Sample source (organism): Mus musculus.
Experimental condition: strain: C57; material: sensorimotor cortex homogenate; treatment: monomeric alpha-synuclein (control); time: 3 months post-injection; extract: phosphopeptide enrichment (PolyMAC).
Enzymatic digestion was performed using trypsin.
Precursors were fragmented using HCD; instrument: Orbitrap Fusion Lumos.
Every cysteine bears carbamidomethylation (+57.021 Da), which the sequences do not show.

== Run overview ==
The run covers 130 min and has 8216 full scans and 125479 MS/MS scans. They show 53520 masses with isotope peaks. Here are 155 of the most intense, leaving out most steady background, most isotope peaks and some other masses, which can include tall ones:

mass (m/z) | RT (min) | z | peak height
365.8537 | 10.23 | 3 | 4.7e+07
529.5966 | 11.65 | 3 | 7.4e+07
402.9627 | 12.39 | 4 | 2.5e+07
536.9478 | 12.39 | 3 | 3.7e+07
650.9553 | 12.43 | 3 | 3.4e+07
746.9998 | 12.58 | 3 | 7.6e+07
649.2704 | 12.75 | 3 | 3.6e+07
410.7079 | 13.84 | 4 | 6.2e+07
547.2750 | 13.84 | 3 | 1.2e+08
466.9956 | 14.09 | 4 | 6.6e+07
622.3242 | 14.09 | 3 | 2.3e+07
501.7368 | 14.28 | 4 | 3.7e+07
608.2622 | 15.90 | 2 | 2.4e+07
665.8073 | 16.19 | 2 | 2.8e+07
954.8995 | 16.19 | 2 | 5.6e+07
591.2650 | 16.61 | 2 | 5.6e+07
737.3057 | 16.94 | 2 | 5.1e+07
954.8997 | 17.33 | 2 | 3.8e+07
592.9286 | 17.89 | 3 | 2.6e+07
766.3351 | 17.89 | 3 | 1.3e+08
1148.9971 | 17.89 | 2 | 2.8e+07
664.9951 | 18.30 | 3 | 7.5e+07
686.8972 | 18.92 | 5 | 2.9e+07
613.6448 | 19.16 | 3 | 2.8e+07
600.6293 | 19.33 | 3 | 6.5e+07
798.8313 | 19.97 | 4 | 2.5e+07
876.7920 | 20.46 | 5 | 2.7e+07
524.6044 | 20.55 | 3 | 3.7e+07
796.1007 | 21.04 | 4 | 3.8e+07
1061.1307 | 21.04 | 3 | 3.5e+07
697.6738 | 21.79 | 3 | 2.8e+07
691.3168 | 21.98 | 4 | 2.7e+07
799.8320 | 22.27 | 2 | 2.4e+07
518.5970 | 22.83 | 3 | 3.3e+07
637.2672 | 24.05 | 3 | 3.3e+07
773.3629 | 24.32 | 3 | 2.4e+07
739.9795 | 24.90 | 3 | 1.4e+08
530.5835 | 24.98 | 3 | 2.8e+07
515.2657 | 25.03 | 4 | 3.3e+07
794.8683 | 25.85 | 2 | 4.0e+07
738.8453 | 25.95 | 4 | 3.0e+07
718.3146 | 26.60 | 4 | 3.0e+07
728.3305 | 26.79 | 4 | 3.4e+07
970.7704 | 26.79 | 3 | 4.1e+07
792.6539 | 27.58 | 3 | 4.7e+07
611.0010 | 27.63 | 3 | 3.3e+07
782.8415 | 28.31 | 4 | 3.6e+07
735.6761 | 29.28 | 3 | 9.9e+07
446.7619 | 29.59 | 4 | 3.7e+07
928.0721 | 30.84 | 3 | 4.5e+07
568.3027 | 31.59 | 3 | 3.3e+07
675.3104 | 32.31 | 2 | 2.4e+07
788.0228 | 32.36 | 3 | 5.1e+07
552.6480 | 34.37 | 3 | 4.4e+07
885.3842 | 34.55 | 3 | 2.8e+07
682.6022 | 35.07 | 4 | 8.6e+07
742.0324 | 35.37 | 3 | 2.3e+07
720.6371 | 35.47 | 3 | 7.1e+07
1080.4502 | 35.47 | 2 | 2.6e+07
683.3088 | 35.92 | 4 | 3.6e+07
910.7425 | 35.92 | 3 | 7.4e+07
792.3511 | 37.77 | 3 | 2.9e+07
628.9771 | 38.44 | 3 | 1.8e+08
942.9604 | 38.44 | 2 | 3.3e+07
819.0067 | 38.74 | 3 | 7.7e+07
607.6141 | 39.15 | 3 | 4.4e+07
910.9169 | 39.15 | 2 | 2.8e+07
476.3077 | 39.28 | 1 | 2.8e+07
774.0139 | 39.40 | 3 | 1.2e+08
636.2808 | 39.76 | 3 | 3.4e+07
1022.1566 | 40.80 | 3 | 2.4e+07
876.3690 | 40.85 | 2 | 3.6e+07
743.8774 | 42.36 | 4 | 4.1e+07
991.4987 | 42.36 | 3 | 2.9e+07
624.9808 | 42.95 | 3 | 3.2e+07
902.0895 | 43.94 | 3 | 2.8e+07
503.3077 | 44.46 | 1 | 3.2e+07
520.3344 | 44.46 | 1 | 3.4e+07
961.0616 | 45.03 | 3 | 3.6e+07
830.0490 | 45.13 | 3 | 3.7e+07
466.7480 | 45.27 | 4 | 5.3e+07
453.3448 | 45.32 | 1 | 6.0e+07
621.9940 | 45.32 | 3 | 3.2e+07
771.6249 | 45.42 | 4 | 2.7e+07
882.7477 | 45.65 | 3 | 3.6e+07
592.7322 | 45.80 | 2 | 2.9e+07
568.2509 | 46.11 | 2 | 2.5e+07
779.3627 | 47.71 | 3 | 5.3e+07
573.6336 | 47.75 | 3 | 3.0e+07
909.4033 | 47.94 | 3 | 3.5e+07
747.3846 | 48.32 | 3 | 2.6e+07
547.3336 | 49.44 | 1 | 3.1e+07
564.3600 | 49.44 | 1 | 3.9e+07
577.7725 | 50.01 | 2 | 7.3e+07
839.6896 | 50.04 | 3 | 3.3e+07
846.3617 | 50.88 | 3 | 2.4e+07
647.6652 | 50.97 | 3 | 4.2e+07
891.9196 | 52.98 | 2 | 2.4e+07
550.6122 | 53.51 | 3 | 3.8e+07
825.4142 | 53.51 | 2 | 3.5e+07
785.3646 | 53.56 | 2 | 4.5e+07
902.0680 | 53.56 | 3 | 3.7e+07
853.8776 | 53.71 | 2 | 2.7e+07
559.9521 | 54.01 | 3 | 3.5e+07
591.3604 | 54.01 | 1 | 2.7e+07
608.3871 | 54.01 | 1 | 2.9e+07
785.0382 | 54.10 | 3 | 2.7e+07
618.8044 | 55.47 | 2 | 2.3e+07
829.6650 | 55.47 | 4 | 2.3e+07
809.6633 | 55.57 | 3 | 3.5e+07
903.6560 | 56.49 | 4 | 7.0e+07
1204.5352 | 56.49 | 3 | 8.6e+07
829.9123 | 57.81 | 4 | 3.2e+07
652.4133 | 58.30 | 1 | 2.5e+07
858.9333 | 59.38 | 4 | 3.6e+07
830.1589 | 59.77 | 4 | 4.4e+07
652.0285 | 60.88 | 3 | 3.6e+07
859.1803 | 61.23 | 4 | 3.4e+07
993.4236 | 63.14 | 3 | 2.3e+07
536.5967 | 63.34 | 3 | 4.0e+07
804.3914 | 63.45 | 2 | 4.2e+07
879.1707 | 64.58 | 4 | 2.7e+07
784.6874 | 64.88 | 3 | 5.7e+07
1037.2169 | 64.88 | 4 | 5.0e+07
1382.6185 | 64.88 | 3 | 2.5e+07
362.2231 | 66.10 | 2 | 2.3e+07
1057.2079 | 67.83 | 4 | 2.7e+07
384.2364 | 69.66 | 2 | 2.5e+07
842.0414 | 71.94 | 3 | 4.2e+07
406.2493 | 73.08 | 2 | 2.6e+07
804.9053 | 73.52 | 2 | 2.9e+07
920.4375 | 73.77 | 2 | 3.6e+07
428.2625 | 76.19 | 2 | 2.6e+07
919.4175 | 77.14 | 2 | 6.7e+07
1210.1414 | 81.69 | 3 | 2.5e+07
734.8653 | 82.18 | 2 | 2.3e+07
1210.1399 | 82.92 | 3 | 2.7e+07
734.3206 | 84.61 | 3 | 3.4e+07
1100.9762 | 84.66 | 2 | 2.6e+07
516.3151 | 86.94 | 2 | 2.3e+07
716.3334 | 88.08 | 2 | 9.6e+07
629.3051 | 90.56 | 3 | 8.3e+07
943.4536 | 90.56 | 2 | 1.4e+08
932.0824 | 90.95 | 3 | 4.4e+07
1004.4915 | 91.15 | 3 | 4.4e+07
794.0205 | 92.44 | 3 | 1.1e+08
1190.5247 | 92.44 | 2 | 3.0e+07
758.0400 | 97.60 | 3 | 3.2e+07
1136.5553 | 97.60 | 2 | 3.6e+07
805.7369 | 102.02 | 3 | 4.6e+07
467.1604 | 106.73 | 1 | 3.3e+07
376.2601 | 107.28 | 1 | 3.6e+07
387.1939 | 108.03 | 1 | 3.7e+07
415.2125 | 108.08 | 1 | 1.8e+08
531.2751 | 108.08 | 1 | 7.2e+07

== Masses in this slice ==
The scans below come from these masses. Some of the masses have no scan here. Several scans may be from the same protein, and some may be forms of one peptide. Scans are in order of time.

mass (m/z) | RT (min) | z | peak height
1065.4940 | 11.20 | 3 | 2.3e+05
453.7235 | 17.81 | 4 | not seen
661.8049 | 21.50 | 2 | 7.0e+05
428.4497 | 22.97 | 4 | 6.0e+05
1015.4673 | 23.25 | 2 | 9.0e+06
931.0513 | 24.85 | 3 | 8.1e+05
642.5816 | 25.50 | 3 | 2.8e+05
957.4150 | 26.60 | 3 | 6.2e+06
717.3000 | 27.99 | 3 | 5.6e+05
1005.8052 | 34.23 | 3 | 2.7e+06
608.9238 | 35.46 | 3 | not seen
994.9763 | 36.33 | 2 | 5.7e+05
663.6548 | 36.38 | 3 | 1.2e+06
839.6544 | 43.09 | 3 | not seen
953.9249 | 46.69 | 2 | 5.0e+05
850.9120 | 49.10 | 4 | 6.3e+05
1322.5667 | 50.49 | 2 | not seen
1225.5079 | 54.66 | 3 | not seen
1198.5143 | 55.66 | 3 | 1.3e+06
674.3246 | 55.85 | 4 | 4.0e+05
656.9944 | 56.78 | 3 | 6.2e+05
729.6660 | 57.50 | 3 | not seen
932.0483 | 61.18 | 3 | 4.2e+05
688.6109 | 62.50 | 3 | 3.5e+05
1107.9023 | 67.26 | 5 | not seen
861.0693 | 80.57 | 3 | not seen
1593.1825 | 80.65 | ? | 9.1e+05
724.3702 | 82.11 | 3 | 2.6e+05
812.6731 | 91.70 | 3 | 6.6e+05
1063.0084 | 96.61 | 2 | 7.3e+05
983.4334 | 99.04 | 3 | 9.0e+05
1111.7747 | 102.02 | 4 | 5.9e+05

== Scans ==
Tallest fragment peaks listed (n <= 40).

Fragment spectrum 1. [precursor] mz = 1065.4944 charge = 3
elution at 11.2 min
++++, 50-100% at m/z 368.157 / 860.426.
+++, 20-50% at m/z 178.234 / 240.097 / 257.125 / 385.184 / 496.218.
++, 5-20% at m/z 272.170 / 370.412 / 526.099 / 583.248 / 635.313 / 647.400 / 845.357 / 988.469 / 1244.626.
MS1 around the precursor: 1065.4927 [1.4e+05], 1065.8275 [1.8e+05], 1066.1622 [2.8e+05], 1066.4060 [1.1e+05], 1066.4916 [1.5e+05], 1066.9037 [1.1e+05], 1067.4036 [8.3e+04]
Proposed sequence: (-17.03)-QQQQQQQQQQSQQQSQQQQPQSSQGTR
ID confidence: 60%
Peak identities: 240.097 -> b2, 257.125 -> int(QQ), 368.157 -> b3, 385.184 -> int(QQQ), 496.218 -> b4, 635.313 -> y6, 860.426 -> y8

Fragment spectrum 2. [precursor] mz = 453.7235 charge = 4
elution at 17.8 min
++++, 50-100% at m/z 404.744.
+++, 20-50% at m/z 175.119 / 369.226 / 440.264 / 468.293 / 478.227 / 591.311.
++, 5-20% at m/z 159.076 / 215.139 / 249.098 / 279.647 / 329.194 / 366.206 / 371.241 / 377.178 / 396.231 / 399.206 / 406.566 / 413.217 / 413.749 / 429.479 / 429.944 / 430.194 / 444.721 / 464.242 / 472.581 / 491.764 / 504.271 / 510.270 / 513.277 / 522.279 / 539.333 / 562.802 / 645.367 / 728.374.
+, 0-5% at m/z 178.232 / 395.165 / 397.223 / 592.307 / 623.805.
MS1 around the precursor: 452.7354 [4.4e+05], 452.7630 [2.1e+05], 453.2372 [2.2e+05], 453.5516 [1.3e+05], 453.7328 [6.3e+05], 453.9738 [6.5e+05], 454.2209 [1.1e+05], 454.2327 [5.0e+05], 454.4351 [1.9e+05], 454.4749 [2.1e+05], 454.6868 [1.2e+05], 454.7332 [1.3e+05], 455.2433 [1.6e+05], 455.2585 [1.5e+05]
Proposed sequence: GGPEREWSSPERGGGPR as its M+1 isotope
ID confidence: 60%
Peak identities: 175.119 -> y1, 329.194 -> y3, 413.217 -> y8^2, 728.374 -> y7

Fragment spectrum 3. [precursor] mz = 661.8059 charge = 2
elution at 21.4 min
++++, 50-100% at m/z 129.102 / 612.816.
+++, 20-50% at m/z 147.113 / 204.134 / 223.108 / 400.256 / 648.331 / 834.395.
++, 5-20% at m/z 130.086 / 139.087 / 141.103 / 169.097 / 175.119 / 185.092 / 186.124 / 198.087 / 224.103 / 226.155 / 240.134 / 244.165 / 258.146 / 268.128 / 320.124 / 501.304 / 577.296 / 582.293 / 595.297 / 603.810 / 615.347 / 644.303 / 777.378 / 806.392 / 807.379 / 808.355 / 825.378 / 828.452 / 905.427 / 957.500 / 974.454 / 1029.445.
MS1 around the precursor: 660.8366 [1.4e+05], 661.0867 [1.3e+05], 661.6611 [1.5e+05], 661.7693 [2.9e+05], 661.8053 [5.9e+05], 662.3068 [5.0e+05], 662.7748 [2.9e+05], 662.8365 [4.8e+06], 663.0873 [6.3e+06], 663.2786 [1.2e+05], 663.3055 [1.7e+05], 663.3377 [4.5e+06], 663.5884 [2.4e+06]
Proposed sequence: S(+79.97)PTENVNTPVGK
ID confidence: 50%
Alternative assignments: SPT(+79.97)ENVNTPVGK (50%)
These differ only in where the modification sits.
Peak identities for the first candidate: 129.102 -> y1-H2O, 130.086 -> y1-NH3, 147.113 -> y1, 186.124 -> y2-H2O, 204.134 -> y2, 268.128 -> b3-H3PO4, 400.256 -> y4, 501.304 -> y5, 612.816 -> precursor-H3PO4^2, 615.347 -> y6, 825.378 -> b8-H3PO4, 828.452 -> y8, 957.500 -> y9

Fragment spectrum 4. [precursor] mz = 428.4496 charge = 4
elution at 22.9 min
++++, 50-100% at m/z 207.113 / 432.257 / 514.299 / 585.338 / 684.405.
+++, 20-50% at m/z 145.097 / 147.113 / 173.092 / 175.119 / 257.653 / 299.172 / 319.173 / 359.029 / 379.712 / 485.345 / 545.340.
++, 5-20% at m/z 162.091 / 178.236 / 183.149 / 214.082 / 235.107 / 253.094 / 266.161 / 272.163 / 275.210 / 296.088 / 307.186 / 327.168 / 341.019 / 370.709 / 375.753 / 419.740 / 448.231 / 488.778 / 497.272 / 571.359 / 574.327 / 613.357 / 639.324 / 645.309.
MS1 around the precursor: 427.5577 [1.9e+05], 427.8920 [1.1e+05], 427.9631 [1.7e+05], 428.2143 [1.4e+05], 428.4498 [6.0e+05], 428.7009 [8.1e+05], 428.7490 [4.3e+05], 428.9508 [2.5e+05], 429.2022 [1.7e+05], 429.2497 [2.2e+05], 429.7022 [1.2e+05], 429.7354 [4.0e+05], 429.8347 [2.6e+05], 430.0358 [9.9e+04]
Proposed sequence: SFES(+79.97)DAEDHKPLKK
ID confidence: 70%
Alternative assignments: S(+79.97)FESDAEDHKPLKK (20%)
These differ only in where the modification sits.
Peak identities for the first candidate: 147.113 -> y1, 207.113 -> a2, 235.107 -> b2, 275.210 -> y2, 375.753 -> y6^2, 485.345 -> y4, 488.778 -> y8-H2O^2

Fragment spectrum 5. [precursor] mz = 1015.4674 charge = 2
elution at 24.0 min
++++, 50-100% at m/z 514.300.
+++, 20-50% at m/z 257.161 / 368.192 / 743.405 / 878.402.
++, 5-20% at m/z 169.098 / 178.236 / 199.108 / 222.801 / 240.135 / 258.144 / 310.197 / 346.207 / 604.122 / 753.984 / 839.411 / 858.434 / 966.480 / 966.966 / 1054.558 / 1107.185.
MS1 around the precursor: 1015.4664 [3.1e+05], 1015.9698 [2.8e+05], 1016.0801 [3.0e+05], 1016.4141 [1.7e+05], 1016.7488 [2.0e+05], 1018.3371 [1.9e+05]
Proposed sequence: TPGPPSSQGS(+79.97)PVDTQPAAQK
ID confidence: 65%
Alternative assignments: TPGPPSS(+79.97)QGSPVDTQPAAQK (15%); TPGPPS(+79.97)SQGSPVDTQPAAQK (10%)
These differ only in where the modification sits.
Peak identities for the first candidate: 169.098 -> int(PA), 199.108 -> b2, 240.135 -> int(PAA), 257.161 -> y2-H2O, 258.144 -> y2-NH3, 346.207 -> y3, 368.192 -> int(QPAA), 514.300 -> y5, 743.405 -> y7, 858.434 -> y8, 878.402 -> b10-H3PO4, 966.480 -> precursor-H3PO4^2, 1054.558 -> y10

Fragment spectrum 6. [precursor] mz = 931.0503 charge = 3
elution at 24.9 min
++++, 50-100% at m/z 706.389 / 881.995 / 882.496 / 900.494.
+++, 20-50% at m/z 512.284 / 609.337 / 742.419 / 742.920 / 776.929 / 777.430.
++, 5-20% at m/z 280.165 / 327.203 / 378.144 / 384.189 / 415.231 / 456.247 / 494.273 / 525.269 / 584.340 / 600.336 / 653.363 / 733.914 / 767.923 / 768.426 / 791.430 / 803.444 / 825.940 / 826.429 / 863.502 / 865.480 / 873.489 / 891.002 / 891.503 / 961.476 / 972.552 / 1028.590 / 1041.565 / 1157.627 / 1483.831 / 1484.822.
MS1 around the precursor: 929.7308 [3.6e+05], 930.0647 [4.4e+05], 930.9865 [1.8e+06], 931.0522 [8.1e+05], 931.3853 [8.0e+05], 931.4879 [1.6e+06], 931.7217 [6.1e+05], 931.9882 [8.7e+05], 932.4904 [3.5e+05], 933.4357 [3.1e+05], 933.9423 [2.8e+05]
Proposed sequence: DAEAGGSQSQT(+79.97)PGSTASSEPVS(+79.97)PVQEK
ID confidence: 15%
Alternative assignments: DAEAGGSQSQTPGSTASS(+79.97)EPVS(+79.97)PVQEK (10%); DAEAGGSQSQTPGSTAS(+79.97)SEPVS(+79.97)PVQEK (10%)
These differ only in where the modification sits.
Peak identities for the first candidate: 600.336 -> y5, 768.426 -> y7-H3PO4, 865.480 -> y8-H3PO4

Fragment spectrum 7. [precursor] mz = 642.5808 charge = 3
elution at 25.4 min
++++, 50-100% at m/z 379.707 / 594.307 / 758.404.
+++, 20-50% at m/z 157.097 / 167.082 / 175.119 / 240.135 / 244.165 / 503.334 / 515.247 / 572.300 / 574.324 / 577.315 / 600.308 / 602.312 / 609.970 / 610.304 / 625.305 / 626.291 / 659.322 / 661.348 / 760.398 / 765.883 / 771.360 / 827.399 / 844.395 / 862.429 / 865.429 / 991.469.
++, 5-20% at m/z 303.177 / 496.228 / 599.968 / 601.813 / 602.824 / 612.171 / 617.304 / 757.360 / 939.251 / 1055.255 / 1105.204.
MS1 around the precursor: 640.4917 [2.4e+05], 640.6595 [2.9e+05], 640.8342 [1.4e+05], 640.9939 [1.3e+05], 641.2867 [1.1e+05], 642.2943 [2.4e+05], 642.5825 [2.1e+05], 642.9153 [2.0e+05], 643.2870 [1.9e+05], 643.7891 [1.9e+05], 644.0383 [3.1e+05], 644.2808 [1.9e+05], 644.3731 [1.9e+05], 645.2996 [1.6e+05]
Proposed sequence: T(+79.97)QSSS(+79.97)CEDLPSTTQPK
ID confidence: 25%
Alternative assignments: T(+79.97)QSS(+79.97)SCEDLPSTTQPK (25%); T(+79.97)QS(+79.97)SSCEDLPSTTQPK (20%); TQS(+79.97)S(+79.97)SCEDLPSTTQPK (5%)
These differ only in where the modification sits.
Peak identities for the first candidate: 244.165 -> y2, 379.707 -> y7^2, 515.247 -> int(PSTTQ), 574.324 -> y5, 661.348 -> y6, 758.404 -> y7, 1055.255 -> b8

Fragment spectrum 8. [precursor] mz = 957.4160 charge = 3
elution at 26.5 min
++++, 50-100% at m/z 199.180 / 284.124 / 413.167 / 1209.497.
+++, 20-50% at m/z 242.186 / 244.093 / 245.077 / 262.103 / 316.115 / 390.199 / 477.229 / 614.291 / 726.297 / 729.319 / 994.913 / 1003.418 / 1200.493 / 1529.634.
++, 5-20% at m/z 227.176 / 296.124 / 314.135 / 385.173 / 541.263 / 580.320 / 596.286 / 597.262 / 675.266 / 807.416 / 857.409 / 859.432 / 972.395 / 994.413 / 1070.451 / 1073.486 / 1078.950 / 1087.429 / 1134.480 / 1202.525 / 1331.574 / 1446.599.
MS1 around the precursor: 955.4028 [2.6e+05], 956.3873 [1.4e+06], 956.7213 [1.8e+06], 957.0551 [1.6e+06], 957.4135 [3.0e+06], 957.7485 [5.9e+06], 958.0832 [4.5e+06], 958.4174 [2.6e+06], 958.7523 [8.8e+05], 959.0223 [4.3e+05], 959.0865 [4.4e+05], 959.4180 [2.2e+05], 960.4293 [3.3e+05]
Proposed sequence: LLKPGEEPS(+79.97)EYTDEEDTKDHSKQD
ID confidence: 60%
Alternative assignments: LLKPGEEPSEYT(+79.97)DEEDTKDHSKQD (35%)
These differ only in where the modification sits.
Peak identities for the first candidate: 199.180 -> a2, 227.176 -> b2, 242.186 -> int(LK), 244.093 -> y2-H2O, 245.077 -> y2-NH3, 262.103 -> y2, 284.124 -> int(PGE), 316.115 -> int(GEE), 390.199 -> y3, 413.167 -> int(PGEE), 477.229 -> y4, 596.286 -> y5-H2O, 597.262 -> y5-NH3, 614.291 -> y5, 729.319 -> y6, 857.409 -> y7, 1003.418 -> y17-H3PO4^2, 1073.486 -> y9, 1202.525 -> y10, 1209.497 -> y21-H3PO4^2, 1331.574 -> y11, 1446.599 -> y12, 1529.634 -> y13-H2O

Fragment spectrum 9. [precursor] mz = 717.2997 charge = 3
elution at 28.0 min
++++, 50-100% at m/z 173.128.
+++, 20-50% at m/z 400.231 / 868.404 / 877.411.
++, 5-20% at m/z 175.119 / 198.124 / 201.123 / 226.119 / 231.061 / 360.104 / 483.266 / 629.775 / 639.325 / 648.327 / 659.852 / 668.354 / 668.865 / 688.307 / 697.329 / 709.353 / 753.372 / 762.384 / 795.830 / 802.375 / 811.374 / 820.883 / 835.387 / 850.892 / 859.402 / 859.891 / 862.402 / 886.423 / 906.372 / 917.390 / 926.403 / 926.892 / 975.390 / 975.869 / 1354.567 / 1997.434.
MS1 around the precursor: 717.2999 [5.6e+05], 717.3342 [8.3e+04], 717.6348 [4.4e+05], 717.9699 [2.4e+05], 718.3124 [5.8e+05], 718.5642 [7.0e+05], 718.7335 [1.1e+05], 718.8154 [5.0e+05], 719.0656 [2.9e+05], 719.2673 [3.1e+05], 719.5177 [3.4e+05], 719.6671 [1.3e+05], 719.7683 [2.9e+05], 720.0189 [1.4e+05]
Proposed sequence: SIDDEVVEQRS(+79.97)GSST(+79.97)PQR
ID confidence: 30%
Alternative assignments: SIDDEVVEQRSGS(+79.97)ST(+79.97)PQR (30%); SIDDEVVEQRSGSS(+79.97)T(+79.97)PQR (25%)
These differ only in where the modification sits.
Peak identities for the first candidate: 173.128 -> a2, 175.119 -> y1, 198.124 -> int(PQ-CO), 201.123 -> b2, 226.119 -> int(PQ), 231.061 -> int(DD), 360.104 -> int(DDE), 400.231 -> y3, 483.266 -> y4-H3PO4, 795.830 -> y13^2, 811.374 -> y14-H3PO4^2, 926.403 -> y16-H3PO4^2, 975.390 -> y16^2

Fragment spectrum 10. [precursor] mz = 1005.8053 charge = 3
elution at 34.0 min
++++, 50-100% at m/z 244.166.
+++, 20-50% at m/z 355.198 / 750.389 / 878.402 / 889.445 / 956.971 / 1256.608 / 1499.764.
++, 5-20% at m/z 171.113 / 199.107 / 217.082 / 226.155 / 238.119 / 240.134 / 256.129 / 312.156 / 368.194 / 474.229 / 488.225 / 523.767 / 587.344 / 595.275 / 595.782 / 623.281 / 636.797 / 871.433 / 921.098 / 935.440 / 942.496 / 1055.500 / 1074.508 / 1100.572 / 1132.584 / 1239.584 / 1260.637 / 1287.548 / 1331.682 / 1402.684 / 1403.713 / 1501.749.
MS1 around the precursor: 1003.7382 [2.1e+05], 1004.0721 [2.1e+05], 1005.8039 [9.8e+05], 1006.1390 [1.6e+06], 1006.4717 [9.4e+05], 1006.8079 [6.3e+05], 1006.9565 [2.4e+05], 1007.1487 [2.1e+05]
Proposed sequence: TPGPPSSQGS(+79.97)PVDTQPAAQKDSSQTLEPK
ID confidence: 65%
Alternative assignments: TPGPPSS(+79.97)QGSPVDTQPAAQKDSSQTLEPK (10%); TPGPPS(+79.97)SQGSPVDTQPAAQKDSSQTLEPK (10%)
These differ only in where the modification sits.
Peak identities for the first candidate: 171.113 -> a2, 199.107 -> b2, 217.082 -> int(DT), 226.155 -> y2-H2O, 238.119 -> b3-H2O, 240.134 -> int(PAA), 244.166 -> y2, 256.129 -> b3, 312.156 -> int(PVD), 355.198 -> y3-H2O, 368.194 -> int(QPAA), 587.344 -> y5, 750.389 -> y14^2, 878.402 -> b10-H3PO4, 1132.584 -> y10, 1260.637 -> y11, 1331.682 -> y12, 1499.764 -> y14

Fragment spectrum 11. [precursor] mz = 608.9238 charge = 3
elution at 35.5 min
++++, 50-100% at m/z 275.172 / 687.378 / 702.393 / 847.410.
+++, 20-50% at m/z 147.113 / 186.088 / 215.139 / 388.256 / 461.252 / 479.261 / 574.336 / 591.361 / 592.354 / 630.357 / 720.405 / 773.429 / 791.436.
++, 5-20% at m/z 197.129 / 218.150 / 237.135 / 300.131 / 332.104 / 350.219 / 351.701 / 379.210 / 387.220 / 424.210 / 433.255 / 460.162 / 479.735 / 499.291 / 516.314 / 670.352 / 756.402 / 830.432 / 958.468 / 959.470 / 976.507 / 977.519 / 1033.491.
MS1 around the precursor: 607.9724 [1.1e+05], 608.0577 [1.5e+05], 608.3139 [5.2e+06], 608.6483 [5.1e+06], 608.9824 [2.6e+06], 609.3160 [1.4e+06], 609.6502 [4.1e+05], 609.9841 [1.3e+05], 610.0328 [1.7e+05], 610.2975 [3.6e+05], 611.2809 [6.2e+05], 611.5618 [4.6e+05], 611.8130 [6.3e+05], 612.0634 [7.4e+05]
Proposed sequence: unassigned
Seems to contain ions of: EIVHIQAGQCGNQIGAK, 3+, precursor 608.31. Ions: 147.113 -> y1, 218.150 -> y2, 275.172 -> y3, 388.256 -> y4, 479.261 -> b4, 516.314 -> y5, 630.357 -> y6, 687.378 -> y7, 720.405 -> b6, 791.436 -> b7, 847.410 -> y8

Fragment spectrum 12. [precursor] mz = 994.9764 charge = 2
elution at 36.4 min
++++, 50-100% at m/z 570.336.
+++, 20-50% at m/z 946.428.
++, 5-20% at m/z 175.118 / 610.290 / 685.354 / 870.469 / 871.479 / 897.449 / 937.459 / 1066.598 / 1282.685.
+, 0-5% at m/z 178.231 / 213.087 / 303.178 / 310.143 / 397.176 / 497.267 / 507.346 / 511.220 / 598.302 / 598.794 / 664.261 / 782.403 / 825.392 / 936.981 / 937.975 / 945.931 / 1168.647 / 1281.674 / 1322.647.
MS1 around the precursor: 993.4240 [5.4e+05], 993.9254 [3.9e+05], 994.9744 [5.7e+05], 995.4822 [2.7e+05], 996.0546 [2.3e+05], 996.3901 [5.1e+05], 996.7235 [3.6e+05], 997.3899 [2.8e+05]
Proposed sequence: S(+79.97)PTENVNTPVGKDPGLAGR
ID confidence: 85%
Alternative assignments: SPT(+79.97)ENVNTPVGKDPGLAGR (10%)
These differ only in where the modification sits.
Peak identities for the first candidate: 175.118 -> y1, 213.087 -> int(DP), 303.178 -> y3, 397.176 -> b4-H3PO4, 497.267 -> int(PVGKD), 511.220 -> b5-H3PO4, 570.336 -> y6, 610.290 -> b6-H3PO4, 685.354 -> y7, 870.469 -> y9, 871.479 -> y9 isotope, 1066.598 -> y11, 1281.674 -> y13

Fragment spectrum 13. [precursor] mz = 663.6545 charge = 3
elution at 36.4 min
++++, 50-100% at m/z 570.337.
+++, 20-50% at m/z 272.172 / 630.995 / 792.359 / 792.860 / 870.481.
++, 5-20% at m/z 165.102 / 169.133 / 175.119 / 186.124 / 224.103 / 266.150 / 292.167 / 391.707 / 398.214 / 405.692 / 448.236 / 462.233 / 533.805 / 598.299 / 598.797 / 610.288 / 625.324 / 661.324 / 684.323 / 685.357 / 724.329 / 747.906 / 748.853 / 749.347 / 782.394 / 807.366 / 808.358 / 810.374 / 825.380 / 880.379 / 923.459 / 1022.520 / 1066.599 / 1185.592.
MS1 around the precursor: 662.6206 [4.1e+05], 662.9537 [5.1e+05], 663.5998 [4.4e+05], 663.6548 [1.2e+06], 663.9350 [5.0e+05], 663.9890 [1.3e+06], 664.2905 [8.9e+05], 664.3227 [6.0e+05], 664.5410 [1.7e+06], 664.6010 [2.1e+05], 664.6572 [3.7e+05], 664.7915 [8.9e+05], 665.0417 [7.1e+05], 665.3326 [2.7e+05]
The same neutral mass as scan 12, at another charge and at about the same time. Shared peaks include that scan's y1, y6, y7, y9 and y11.
Proposed sequence: S(+79.97)PTENVNTPVGKDPGLAGR
ID confidence: 85%
Peak identities: 175.119 -> y1, 186.124 -> int(GK), 533.805 -> y11^2, 570.337 -> y6, 610.288 -> b6-H3PO4, 630.995 -> precursor-H3PO4^3, 661.324 -> b13-H3PO4^2, 685.357 -> y7, 724.329 -> b7-H3PO4, 747.906 -> y15^2, 825.380 -> b8-H3PO4, 870.481 -> y9, 1066.599 -> y11

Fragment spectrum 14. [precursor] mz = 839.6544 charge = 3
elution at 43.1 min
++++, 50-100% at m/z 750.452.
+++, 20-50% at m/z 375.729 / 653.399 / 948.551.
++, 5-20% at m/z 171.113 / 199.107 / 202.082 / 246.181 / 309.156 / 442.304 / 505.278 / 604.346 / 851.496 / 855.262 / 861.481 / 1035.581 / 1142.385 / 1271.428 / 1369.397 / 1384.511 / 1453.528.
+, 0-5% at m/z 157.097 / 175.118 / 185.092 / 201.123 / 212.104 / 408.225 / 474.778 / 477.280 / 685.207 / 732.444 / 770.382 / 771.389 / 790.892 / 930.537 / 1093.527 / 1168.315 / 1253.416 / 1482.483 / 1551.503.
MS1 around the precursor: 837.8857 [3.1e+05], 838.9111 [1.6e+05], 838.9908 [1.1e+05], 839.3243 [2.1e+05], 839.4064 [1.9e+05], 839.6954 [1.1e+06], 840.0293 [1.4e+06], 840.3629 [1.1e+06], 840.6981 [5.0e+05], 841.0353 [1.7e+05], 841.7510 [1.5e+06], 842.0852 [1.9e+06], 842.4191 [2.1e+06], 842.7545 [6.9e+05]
Proposed sequence: DPGSENEFADDEHSTVEES(+79.97)EGR as its M+1 isotope
ID confidence: 15%
Alternative assignments: DPGSENEFADDEHST(+79.97)VEESEGR as its M+1 isotope (5%); DPGSENEFADDEHS(+79.97)TVEESEGR as its M+1 isotope (5%)
These differ only in where the modification sits.
Peak identities for the first candidate: 175.118 -> y1, 185.092 -> a2

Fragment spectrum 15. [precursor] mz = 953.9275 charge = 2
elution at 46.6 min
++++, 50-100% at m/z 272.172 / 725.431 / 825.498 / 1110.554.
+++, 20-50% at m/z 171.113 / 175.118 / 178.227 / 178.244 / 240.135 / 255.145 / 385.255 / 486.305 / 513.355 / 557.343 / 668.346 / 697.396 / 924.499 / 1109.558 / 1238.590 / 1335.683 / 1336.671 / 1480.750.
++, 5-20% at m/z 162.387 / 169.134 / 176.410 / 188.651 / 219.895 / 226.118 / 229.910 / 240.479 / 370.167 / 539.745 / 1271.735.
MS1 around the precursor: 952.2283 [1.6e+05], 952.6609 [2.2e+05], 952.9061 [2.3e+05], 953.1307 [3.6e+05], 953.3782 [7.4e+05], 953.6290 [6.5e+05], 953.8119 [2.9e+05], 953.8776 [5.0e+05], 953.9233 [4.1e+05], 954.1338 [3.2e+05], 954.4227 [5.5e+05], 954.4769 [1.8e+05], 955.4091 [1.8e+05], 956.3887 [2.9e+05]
Proposed sequence: GLCSGPGAGEES(+79.97)PAATLPR
ID confidence: 90%
Peak identities: 171.113 -> b2, 175.118 -> y1, 226.118 -> int(PGA), 240.135 -> int(PAA), 255.145 -> y2-NH3, 272.172 -> y2, 385.255 -> y3, 486.305 -> y4, 557.343 -> y5, 725.431 -> y7, 1109.558 -> y11-H3PO4

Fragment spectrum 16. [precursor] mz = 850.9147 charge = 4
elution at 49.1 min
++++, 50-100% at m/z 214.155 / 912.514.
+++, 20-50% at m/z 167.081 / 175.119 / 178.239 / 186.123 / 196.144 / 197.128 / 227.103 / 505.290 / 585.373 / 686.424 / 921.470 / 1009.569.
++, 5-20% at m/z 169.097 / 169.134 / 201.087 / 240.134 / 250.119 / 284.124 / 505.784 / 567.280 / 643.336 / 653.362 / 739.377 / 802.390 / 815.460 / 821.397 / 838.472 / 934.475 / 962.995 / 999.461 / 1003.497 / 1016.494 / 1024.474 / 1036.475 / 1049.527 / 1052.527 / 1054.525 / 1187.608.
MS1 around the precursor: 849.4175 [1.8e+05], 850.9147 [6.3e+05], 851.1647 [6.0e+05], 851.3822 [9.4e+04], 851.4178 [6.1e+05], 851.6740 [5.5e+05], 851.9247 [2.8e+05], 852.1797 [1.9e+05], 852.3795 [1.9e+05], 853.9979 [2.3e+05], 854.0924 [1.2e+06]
Proposed sequence: VPS(+79.97)PKQDAIGKPPPSSTSAGNQS(+79.97)PPETPVLTR
ID confidence: 45%
Alternative assignments: VPS(+79.97)PKQDAIGKPPPSSTS(+79.97)AGNQSPPETPVLTR (10%); VPS(+79.97)PKQDAIGKPPPSS(+79.97)TSAGNQSPPETPVLTR (5%); VPS(+79.97)PKQDAIGKPPPS(+79.97)STSAGNQSPPETPVLTR (5%)
These differ only in where the modification sits.
Peak identities for the first candidate: 169.134 -> a2, 175.119 -> y1, 186.123 -> y3-H2O^2, 197.128 -> b2, 227.103 -> int(PE), 505.290 -> y9^2, 567.280 -> int(PPPSST), 585.373 -> y5, 653.362 -> int(PKQDAI), 686.424 -> y6, 815.460 -> y7, 912.514 -> y8, 999.461 -> b9-NH3, 1009.569 -> y9, 1016.494 -> b9

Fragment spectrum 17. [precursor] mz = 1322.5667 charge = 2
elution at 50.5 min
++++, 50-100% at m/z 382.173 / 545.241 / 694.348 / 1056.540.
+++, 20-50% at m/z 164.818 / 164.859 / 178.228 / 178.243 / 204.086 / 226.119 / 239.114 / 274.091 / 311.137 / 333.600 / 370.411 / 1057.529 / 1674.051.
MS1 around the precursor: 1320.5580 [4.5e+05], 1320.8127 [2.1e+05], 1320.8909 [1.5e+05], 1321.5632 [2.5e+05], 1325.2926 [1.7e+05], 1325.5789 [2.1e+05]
Proposed sequence: (-17.03)-QQAAYYAQTS(+79.97)PQGMPQHPPAPQGQ
ID confidence: 50%
Alternative assignments: (-17.03)-QQAAYYAQT(+79.97)SPQGMPQHPPAPQGQ (5%)
These differ only in where the modification sits.
Peak identities for the first candidate: 226.119 -> int(PQ), 311.137 -> b3, 382.173 -> b4, 545.241 -> b5, 694.348 -> y7, 1056.540 -> y10

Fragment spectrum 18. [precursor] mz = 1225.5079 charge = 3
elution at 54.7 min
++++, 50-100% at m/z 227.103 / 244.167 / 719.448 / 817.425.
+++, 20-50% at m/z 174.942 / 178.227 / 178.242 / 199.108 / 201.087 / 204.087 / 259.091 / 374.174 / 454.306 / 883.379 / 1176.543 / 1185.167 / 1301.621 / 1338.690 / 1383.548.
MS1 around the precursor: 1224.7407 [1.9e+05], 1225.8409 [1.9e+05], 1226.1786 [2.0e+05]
Proposed sequence: AEEAASASADGDPS(+79.97)GEEEEPEVTSSDTGAPVS(+79.97)PLPK as its M+1 isotope
ID confidence: 20%
Alternative assignments: AEEAAS(+79.97)ASADGDPSGEEEEPEVTSSDTGAPVS(+79.97)PLPK as its M+1 isotope (20%); AEEAASAS(+79.97)ADGDPSGEEEEPEVTSSDTGAPVS(+79.97)PLPK as its M+1 isotope (20%)
These differ only in where the modification sits.
Peak identities for the first candidate: 199.108 -> int(EP-CO), 201.087 -> b2, 227.103 -> int(EP), 244.167 -> y2, 259.091 -> int(EE), 454.306 -> y4, 719.448 -> y7-H3PO4, 817.425 -> y7, 1338.690 -> y14-H3PO4

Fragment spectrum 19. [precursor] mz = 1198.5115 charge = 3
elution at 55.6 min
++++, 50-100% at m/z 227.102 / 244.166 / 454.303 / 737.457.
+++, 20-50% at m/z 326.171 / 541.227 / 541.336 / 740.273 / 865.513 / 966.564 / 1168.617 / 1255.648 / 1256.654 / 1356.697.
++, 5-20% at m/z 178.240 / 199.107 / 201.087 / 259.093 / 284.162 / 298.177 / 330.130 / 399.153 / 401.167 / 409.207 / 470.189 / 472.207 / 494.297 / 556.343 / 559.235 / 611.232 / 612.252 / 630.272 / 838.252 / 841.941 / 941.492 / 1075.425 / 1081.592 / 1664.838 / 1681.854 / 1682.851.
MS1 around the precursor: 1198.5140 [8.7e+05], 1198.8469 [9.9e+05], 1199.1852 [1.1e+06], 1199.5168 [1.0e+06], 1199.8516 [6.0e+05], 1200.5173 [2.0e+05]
Proposed sequence: AEEAASASADGDPS(+79.97)GEEEEPEVTSSDTGAPVSPLPK
ID confidence: 95%
Peak identities: 199.107 -> int(EP-CO), 201.087 -> b2, 227.102 -> int(EP), 244.166 -> y2, 259.093 -> int(EE), 284.162 -> int(PVS), 298.177 -> int(SPL), 326.171 -> int(PEV), 330.130 -> b3, 401.167 -> b4, 454.303 -> y4, 472.207 -> b5, 494.297 -> int(PVSPL), 541.227 -> b6-H2O, 541.336 -> y5, 559.235 -> b6, 630.272 -> b7, 737.457 -> y7, 865.513 -> y9, 966.564 -> y10, 1075.425 -> b12, 1081.592 -> y11, 1168.617 -> y12, 1255.648 -> y13, 1256.654 -> y13 isotope, 1356.697 -> y14, 1664.838 -> y17-NH3, 1681.854 -> y17, 1682.851 -> y17 isotope

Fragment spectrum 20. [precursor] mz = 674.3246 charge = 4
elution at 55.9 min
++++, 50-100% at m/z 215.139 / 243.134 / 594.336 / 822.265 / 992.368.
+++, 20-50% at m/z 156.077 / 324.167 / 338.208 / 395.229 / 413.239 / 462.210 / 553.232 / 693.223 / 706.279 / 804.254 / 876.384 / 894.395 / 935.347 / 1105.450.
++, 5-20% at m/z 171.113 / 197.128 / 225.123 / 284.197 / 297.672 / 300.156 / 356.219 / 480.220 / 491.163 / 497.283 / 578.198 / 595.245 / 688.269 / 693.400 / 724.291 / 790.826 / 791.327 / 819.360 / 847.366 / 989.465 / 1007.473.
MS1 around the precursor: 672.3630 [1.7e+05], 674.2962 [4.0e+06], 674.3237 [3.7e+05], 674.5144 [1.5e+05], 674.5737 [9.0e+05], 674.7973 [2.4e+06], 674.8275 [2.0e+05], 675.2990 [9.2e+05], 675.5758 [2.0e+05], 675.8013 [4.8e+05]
Proposed sequence: QHSLPSSEHLGTDGALY(+79.97)QVPPQPR
ID confidence: 50%
Peak identities: 297.672 -> y5^2, 497.283 -> y4, 594.336 -> y5, 693.400 -> y6

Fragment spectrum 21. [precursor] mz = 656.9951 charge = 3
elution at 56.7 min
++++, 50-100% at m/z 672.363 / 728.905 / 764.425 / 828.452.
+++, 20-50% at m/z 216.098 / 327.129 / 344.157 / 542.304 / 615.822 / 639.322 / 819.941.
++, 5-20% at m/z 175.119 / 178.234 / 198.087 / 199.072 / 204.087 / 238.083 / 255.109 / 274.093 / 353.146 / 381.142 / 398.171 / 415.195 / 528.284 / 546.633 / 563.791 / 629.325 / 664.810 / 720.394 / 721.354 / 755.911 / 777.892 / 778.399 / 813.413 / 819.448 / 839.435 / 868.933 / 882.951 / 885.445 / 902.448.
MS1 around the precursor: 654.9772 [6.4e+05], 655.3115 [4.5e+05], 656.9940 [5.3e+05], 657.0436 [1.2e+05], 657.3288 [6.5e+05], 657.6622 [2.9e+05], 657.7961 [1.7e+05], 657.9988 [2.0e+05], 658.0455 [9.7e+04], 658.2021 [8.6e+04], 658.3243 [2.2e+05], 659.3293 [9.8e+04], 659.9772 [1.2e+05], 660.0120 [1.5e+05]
Proposed sequence: TNQAILSQLYQS(+79.97)PNRR
ID confidence: 80%
Alternative assignments: TNQAILS(+79.97)QLYQSPNRR (10%)
These differ only in where the modification sits.
Peak identities for the first candidate: 175.119 -> y1, 198.087 -> b2-H2O, 199.072 -> b2-NH3, 216.098 -> b2, 327.129 -> b3-NH3, 344.157 -> b3, 398.171 -> b4-NH3, 415.195 -> b4, 528.284 -> b5, 615.822 -> y10-H3PO4^2, 664.810 -> y10^2, 672.363 -> y11-H3PO4^2, 721.354 -> y11^2, 728.905 -> y12-H3PO4^2, 764.425 -> y13-H3PO4^2, 777.892 -> y12^2, 778.399 -> y12^2 isotope, 813.413 -> y13^2, 828.452 -> y14-H3PO4^2, 839.435 -> b8-NH3, 868.933 -> y14-NH3^2

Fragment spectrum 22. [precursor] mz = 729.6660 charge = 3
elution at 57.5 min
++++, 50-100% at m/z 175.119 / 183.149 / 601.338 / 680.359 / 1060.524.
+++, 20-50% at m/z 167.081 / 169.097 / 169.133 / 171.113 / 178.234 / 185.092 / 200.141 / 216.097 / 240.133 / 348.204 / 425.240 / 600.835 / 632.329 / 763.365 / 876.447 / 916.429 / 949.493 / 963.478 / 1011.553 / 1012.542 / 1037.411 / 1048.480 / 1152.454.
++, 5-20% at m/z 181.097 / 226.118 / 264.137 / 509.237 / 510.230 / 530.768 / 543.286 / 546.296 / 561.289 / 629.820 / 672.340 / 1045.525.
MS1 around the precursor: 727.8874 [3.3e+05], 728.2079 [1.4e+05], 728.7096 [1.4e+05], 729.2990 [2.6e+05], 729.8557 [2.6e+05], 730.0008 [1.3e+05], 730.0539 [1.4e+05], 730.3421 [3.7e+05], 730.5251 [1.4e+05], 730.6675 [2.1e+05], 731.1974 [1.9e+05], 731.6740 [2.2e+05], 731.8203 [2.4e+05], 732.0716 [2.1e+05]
Proposed sequence: QGTGS(+79.97)LSESSIPSISDTSTPR
ID confidence: 25%
Alternative assignments: QGTGSLS(+79.97)ESSIPSISDTSTPR (20%); QGTGSLSES(+79.97)SIPSISDTSTPR (15%); QGT(+79.97)GSLSESSIPSISDTSTPR (15%)
These differ only in where the modification sits.
Peak identities for the first candidate: 175.119 -> y1, 216.097 -> int(GTG), 530.768 -> y10^2, 543.286 -> y5-H2O, 561.289 -> y5, 763.365 -> y7, 876.447 -> y8, 963.478 -> y9, 1060.524 -> y10

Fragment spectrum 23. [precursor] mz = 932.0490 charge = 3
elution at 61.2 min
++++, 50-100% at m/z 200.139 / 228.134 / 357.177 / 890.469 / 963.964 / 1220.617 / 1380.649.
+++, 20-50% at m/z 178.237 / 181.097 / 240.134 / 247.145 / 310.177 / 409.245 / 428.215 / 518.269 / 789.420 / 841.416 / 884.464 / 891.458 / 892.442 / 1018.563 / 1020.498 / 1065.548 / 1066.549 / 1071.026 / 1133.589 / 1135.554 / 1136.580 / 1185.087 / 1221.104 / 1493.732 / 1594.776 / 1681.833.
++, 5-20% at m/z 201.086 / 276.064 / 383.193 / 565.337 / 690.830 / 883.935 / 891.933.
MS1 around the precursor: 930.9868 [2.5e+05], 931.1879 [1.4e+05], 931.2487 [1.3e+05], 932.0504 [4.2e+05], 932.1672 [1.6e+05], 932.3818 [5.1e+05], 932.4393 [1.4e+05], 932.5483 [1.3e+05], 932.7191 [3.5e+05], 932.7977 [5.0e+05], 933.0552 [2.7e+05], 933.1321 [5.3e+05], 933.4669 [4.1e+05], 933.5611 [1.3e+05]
Proposed sequence: GAYCDLS(+79.97)S(+79.97)EEEEKAGNESLGVVYK
ID confidence: 35%
Alternative assignments: GAY(+79.97)CDLS(+79.97)SEEEEKAGNESLGVVYK (10%); GAY(+79.97)CDLSS(+79.97)EEEEKAGNESLGVVYK (5%)
These differ only in where the modification sits.
Peak identities for the first candidate: 310.177 -> y2, 409.245 -> y3, 565.337 -> y5, 1065.548 -> y10, 1066.549 -> y10 isotope
Looks chimeric with: NLEAVETLGSTSTICSDKTGTLTQNR, 3+, precursor 932.79. Ions: 228.134 -> b2, 357.177 -> b3, 428.215 -> b4, 518.269 -> y4, 789.420 -> y7, 890.469 -> y8, 1018.563 -> y9, 1133.589 -> y10, 1220.617 -> y11, 1380.649 -> y12, 1493.732 -> y13

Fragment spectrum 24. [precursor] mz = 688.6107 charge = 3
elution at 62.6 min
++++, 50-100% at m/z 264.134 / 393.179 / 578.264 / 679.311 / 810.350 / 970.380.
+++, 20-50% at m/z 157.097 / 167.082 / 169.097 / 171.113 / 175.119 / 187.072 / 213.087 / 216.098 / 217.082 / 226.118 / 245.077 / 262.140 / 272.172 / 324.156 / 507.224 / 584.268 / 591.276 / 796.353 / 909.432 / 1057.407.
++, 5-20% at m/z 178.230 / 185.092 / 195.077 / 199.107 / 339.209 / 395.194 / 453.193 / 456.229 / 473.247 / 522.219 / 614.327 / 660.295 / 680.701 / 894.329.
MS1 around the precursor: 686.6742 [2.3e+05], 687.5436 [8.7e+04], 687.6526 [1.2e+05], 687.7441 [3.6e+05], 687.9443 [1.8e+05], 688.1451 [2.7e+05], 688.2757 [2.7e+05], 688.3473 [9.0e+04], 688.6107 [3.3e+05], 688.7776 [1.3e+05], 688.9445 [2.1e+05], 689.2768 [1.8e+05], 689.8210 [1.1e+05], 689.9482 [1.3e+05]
Proposed sequence: GISQS(+79.97)EPDLSCMTANMDK
ID confidence: 65%
Alternative assignments: GIS(+79.97)QSEPDLSCMTANMDK (30%)
These differ only in where the modification sits.
Peak identities for the first candidate: 171.113 -> b2, 185.092 -> int(PD-CO), 213.087 -> int(PD), 216.098 -> int(SQ), 262.140 -> y2, 393.179 -> y3, 507.224 -> y4, 578.264 -> y5, 584.268 -> b6-H3PO4, 679.311 -> y6, 796.353 -> b8-H3PO4, 810.350 -> y7, 894.329 -> b8, 909.432 -> b9-H3PO4, 970.380 -> y8, 1057.407 -> y9

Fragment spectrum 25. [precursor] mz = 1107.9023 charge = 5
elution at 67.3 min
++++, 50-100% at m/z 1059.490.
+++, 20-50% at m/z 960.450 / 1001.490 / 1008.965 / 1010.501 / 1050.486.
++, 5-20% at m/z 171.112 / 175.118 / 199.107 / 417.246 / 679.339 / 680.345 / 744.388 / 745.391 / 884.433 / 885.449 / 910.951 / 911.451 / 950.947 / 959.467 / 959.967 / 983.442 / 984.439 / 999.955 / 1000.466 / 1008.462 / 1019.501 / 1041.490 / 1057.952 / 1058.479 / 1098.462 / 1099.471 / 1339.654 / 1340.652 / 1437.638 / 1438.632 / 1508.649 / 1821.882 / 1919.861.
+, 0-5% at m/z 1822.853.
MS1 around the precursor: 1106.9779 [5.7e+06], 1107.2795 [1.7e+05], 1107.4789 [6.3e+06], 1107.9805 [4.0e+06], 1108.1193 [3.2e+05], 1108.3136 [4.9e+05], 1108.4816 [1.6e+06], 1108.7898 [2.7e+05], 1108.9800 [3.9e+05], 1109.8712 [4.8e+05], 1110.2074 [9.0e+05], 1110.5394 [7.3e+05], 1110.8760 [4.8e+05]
Proposed sequence: none found

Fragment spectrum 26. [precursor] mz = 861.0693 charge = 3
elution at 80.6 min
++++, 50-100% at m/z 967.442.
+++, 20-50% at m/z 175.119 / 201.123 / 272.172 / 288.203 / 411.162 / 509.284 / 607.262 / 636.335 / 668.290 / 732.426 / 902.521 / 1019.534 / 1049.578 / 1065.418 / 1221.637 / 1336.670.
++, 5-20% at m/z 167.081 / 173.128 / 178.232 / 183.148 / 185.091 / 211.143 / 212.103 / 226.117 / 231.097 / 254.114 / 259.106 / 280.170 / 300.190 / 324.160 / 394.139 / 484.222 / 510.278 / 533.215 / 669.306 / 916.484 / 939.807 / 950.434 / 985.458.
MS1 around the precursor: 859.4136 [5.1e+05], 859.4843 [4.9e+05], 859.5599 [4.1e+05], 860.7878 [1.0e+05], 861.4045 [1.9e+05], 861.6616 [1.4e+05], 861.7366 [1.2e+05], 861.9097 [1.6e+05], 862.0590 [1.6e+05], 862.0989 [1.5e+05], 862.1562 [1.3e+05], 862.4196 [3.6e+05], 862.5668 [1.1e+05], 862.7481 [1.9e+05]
Proposed sequence: SLVS(+79.97)PIPSPTGTISVPNSCPAS(+79.97)PR
ID confidence: 35%
Alternative assignments: SLVSPIPS(+79.97)PTGTISVPNSCPAS(+79.97)PR (35%); SLVSPIPSPTGTIS(+79.97)VPNSCPAS(+79.97)PR (10%); SLVSPIPSPTGT(+79.97)ISVPNSCPAS(+79.97)PR (10%)
These differ only in where the modification sits.
Peak identities for the first candidate: 167.081 -> int(PS-H2O), 173.128 -> a2, 175.119 -> y1, 183.148 -> int(PI-CO), 185.091 -> int(PS), 201.123 -> b2, 211.143 -> int(PI), 212.103 -> int(PN), 272.172 -> y2, 300.190 -> b3, 484.222 -> y9-H3PO4^2, 509.284 -> y5-H3PO4, 533.215 -> y9^2, 607.262 -> y5, 669.306 -> y6-H3PO4, 967.442 -> y9-H3PO4, 1065.418 -> y9

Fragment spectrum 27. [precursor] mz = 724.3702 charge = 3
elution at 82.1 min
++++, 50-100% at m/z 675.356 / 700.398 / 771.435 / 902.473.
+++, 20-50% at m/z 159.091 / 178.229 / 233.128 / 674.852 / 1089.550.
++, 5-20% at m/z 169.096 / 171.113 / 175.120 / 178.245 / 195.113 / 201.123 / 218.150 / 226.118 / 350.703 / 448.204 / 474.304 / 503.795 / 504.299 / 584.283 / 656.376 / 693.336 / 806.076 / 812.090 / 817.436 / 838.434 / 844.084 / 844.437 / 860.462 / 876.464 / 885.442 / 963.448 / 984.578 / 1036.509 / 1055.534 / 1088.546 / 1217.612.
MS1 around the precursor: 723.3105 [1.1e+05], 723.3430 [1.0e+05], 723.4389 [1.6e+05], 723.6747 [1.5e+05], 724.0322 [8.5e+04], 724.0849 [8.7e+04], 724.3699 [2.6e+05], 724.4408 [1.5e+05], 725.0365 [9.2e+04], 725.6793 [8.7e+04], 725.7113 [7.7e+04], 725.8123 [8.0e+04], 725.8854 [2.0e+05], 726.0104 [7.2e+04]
Proposed sequence: RKSLVGT(+79.97)PYWMAPEVISR as its M+1 isotope
ID confidence: 70%
Alternative assignments: RKS(+79.97)LVGTPYWMAPEVISR as its M+1 isotope (15%)
These differ only in where the modification sits.
Peak identities for the first candidate: 159.091 -> imm. W, 169.096 -> int(AP), 175.120 -> y1, 201.123 -> int(SL), 350.703 -> y6^2, 474.304 -> y4, 700.398 -> y6, 771.435 -> y7, 885.442 -> y8-NH3, 902.473 -> y8, 1088.546 -> y9, 1089.550 -> y9 isotope

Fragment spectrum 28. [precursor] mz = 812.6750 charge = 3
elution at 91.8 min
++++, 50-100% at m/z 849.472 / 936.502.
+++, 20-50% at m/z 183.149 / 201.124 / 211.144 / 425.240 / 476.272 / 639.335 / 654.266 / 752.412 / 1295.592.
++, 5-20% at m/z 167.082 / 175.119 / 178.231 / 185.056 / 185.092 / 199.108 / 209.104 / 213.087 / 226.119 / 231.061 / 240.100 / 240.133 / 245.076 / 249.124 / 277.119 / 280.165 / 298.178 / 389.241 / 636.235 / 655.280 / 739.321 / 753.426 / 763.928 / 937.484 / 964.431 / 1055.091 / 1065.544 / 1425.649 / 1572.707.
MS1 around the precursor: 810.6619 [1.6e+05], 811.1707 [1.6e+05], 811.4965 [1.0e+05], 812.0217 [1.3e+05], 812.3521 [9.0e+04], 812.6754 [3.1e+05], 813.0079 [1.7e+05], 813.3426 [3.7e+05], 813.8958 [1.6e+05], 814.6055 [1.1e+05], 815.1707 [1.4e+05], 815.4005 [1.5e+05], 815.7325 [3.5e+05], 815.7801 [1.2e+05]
Proposed sequence: (+42.01)-ASGDDS(+79.97)PIFEDDESPLYSLEK
ID confidence: 80%
Alternative assignments: (+42.01)-AS(+79.97)GDDSPIFEDDESPLYSLEK (10%)
These differ only in where the modification sits.
Peak identities for the first candidate: 167.082 -> int(SP-H2O), 183.149 -> int(PI-CO), 185.092 -> int(SP), 201.124 -> int(SL), 211.144 -> int(PI), 231.061 -> int(DD), 240.100 -> b3-H2O, 245.076 -> int(ED), 249.124 -> int(FE-CO), 277.119 -> int(FE), 280.165 -> int(SPL-H2O), 298.178 -> int(SPL), 389.241 -> y3, 425.240 -> y7^2, 476.272 -> y4, 639.335 -> y5, 752.412 -> y6, 849.472 -> y7, 936.502 -> y8, 1065.544 -> y9, 1295.592 -> y11

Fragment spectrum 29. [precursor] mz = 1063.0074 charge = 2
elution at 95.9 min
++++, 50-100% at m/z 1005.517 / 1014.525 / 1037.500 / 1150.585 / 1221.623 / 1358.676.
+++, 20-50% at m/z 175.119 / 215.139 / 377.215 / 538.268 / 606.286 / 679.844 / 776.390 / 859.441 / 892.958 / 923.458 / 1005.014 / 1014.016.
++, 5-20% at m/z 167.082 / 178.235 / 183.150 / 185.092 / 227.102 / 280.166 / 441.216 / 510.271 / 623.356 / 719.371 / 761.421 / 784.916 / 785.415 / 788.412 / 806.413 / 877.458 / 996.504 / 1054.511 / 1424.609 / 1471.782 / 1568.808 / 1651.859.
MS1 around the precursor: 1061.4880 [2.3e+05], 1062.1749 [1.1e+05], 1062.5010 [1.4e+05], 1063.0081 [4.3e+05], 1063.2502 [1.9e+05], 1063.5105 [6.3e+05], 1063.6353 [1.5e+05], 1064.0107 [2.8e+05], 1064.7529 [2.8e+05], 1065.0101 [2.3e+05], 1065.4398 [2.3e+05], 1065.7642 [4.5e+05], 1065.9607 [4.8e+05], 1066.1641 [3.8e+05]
Proposed sequence: ELFS(+79.97)PLHALNFGIGGDTTR
ID confidence: 99%
Peak identities: 175.119 -> y1, 215.139 -> a2, 377.215 -> y3, 606.286 -> y6, 679.844 -> y13^2, 719.371 -> y7, 776.390 -> y8, 784.916 -> y15^2, 785.415 -> y15^2 isotope, 806.413 -> b7-H3PO4, 877.458 -> b8-H3PO4, 892.958 -> y17-H3PO4^2, 923.458 -> y9, 1014.016 -> precursor-H3PO4^2, 1014.525 -> precursor-H3PO4^2 isotope, 1037.500 -> y10, 1150.585 -> y11, 1221.623 -> y12, 1358.676 -> y13, 1568.808 -> y15

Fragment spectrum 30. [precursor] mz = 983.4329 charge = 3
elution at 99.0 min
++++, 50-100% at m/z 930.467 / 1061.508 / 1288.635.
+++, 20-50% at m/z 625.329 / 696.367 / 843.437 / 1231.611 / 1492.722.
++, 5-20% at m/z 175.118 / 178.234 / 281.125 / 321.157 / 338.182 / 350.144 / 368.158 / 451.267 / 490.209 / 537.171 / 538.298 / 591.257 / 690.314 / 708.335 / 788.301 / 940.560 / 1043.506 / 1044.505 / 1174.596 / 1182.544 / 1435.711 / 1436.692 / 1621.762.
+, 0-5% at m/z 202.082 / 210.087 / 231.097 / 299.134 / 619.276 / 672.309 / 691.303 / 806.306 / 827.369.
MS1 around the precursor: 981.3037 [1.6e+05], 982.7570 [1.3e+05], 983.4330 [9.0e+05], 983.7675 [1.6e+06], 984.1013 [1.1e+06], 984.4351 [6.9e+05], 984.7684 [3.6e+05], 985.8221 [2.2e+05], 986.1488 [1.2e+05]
Proposed sequence: ASS(+79.97)PNSTVSNNSTEGFGGIMSFASSLYR
ID confidence: 70%
Alternative assignments: AS(+79.97)SPNSTVSNNSTEGFGGIMSFASSLYR (20%)
These differ only in where the modification sits.
Peak identities for the first candidate: 175.118 -> y1, 202.082 -> int(NS), 231.097 -> int(TE), 281.125 -> int(PNS-H2O), 299.134 -> int(PNS), 321.157 -> y2-NH3, 338.182 -> y2, 451.267 -> y3, 537.171 -> b5, 538.298 -> y4, 625.329 -> y5, 696.367 -> y6, 806.306 -> b8-H2O, 843.437 -> y7, 930.467 -> y8, 1043.506 -> y9-H2O, 1044.505 -> y9-H2O isotope, 1061.508 -> y9, 1174.596 -> y10, 1231.611 -> y11, 1288.635 -> y12, 1435.711 -> y13, 1492.722 -> y14, 1621.762 -> y15

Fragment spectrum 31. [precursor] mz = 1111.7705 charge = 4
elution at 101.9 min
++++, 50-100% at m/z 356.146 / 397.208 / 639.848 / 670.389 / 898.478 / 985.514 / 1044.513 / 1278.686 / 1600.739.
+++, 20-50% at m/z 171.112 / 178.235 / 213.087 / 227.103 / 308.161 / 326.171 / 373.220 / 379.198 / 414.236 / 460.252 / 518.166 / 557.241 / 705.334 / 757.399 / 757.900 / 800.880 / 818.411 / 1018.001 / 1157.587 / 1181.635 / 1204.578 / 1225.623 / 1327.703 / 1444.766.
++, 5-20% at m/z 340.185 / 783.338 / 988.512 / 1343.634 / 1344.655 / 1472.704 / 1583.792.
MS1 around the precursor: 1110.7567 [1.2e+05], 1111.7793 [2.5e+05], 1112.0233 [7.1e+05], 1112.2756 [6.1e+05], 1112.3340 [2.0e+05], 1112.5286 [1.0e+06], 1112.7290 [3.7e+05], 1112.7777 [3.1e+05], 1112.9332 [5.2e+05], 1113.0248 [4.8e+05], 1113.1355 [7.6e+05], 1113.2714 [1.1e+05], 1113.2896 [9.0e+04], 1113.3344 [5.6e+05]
Proposed sequence: (-17.03)-QLTACPELPHNVQEILGLAQPEEPSS(+79.97)PS(+79.97)PPVSPMPLSPTR
ID confidence: 65%
Alternative assignments: (-17.03)-QLTACPELPHNVQEILGLAQPEEPS(+79.97)SPS(+79.97)PPVSPMPLSPTR (20%)
These differ only in where the modification sits.
Peak identities for the first candidate: 171.112 -> int(LG), 227.103 -> int(PE), 308.161 -> b3-H2O, 326.171 -> b3, 340.185 -> int(PEL), 356.146 -> int(PEE), 373.220 -> y3, 379.198 -> b4-H2O, 397.208 -> b4, 460.252 -> y4, 557.241 -> b5, 639.848 -> y12^2, 670.389 -> y6, 705.334 -> int(PHNVQE), 783.338 -> b7, 800.880 -> b14^2, 898.478 -> y8, 985.514 -> y9, 1181.635 -> y11, 1278.686 -> y12, 1343.634 -> b12, 1444.766 -> y14-H3PO4, 1600.739 -> b14

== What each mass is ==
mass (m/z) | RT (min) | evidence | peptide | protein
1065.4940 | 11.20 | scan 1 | (-17.03)-QQQQQQQQQQSQQQSQQQQPQSSQGTR (uncertain) | Zmynd8, if the peptide is right
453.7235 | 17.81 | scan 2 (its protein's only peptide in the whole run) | GGPEREWSSPERGGGPR as its M+1 isotope (uncertain) | Zfp957, if the peptide is right (rests on one peptide)
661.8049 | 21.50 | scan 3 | S(+79.97)PTENVNTPVGK (site uncertain) | Madd
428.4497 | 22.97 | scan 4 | SFES(+79.97)DAEDHKPLKK (site uncertain) | a variant or close relative of Nrcam
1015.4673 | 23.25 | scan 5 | TPGPPSSQGS(+79.97)PVDTQPAAQK (site uncertain) | Synj1
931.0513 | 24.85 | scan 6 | DAEAGGSQSQT(+79.97)PGSTASSEPVS(+79.97)PVQEK (only a guess) | Arhgap32, if the peptide is right
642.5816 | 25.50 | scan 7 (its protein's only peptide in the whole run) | T(+79.97)QSSS(+79.97)CEDLPSTTQPK (only a guess) | Cask, if the peptide is right (rests on one peptide)
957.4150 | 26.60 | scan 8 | LLKPGEEPS(+79.97)EYTDEEDTKDHSKQD (site uncertain) | Pgrmc2
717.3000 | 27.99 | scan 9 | SIDDEVVEQRS(+79.97)GSST(+79.97)PQR (only a guess) | Prkaa2, if the peptide is right
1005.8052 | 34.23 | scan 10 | TPGPPSSQGS(+79.97)PVDTQPAAQKDSSQTLEPK (site uncertain) | Synj1
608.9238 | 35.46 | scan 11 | unassigned | -
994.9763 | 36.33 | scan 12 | S(+79.97)PTENVNTPVGKDPGLAGR (site uncertain) | Madd
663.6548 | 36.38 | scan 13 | S(+79.97)PTENVNTPVGKDPGLAGR | Madd
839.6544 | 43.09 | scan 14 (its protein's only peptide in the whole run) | DPGSENEFADDEHSTVEES(+79.97)EGR as its M+1 isotope (only a guess) | Scn8a, if the peptide is right (rests on one peptide)
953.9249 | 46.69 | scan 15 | GLCSGPGAGEES(+79.97)PAATLPR | Pgrmc2
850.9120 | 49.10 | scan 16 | VPS(+79.97)PKQDAIGKPPPSSTSAGNQS(+79.97)PPETPVLTR (only a guess) | Zmynd8, if the peptide is right
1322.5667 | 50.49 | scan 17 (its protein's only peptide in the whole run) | (-17.03)-QQAAYYAQTS(+79.97)PQGMPQHPPAPQGQ (only a guess) | Fubp1, if the peptide is right (rests on one peptide)
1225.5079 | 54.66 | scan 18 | AEEAASASADGDPS(+79.97)GEEEEPEVTSSDTGAPVS(+79.97)PLPK as its M+1 isotope (only a guess) | Dmwd, if the peptide is right
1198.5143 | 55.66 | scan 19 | AEEAASASADGDPS(+79.97)GEEEEPEVTSSDTGAPVSPLPK | Dmwd
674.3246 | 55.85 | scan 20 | QHSLPSSEHLGTDGALY(+79.97)QVPPQPR (uncertain) | Nckipsd, if the peptide is right
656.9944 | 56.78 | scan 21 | TNQAILSQLYQS(+79.97)PNRR (site uncertain) | Elavl2
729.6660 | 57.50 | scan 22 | QGTGS(+79.97)LSESSIPSISDTSTPR (only a guess) | Cacna1e, if the peptide is right
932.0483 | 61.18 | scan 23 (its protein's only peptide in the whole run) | GAYCDLS(+79.97)S(+79.97)EEEEKAGNESLGVVYK (only a guess) | Rnf113a2, if the peptide is right (rests on one peptide)
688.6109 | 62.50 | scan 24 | GISQS(+79.97)EPDLSCMTANMDK (site uncertain) | Cacna1e
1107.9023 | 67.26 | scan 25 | unassigned | -
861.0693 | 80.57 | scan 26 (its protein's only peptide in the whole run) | SLVS(+79.97)PIPSPTGTISVPNSCPAS(+79.97)PR (site uncertain) | Foxk1 (rests on one peptide)
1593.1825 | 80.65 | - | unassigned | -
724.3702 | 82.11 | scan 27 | RKSLVGT(+79.97)PYWMAPEVISR as its M+1 isotope (site uncertain) | Pak5 (or a close relative)
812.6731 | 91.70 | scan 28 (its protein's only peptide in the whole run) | (+42.01)-ASGDDS(+79.97)PIFEDDESPLYSLEK (site uncertain) | Faim (rests on one peptide)
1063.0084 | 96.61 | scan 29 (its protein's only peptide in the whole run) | ELFS(+79.97)PLHALNFGIGGDTTR | Pafah1b2 (rests on one peptide)
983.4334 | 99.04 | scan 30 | ASS(+79.97)PNSTVSNNSTEGFGGIMSFASSLYR (site uncertain) | Madd
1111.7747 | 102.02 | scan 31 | (-17.03)-QLTACPELPHNVQEILGLAQPEEPSS(+79.97)PS(+79.97)PPVSPMPLSPTR (site uncertain) | Tbc1d17

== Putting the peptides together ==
- Scans 3, 12, 13 and 30: 3 peptides of MAP kinase-activating death domain protein (Madd, Q80U28). These scans cover residues 827-854 and 1058-1076 of its 1577 residues.
- Scans 5 and 10: 2 peptides of Synaptojanin-1 (Synj1, Q8CHC4). These scans cover residues 1075-1103 of its 1574 residues.
- Scans 8 and 15: 2 peptides of Membrane-associated progesterone receptor component 2 (Pgrmc2, Q80UU9). These scans cover residues 73-91 and 194-217 of its 217 residues.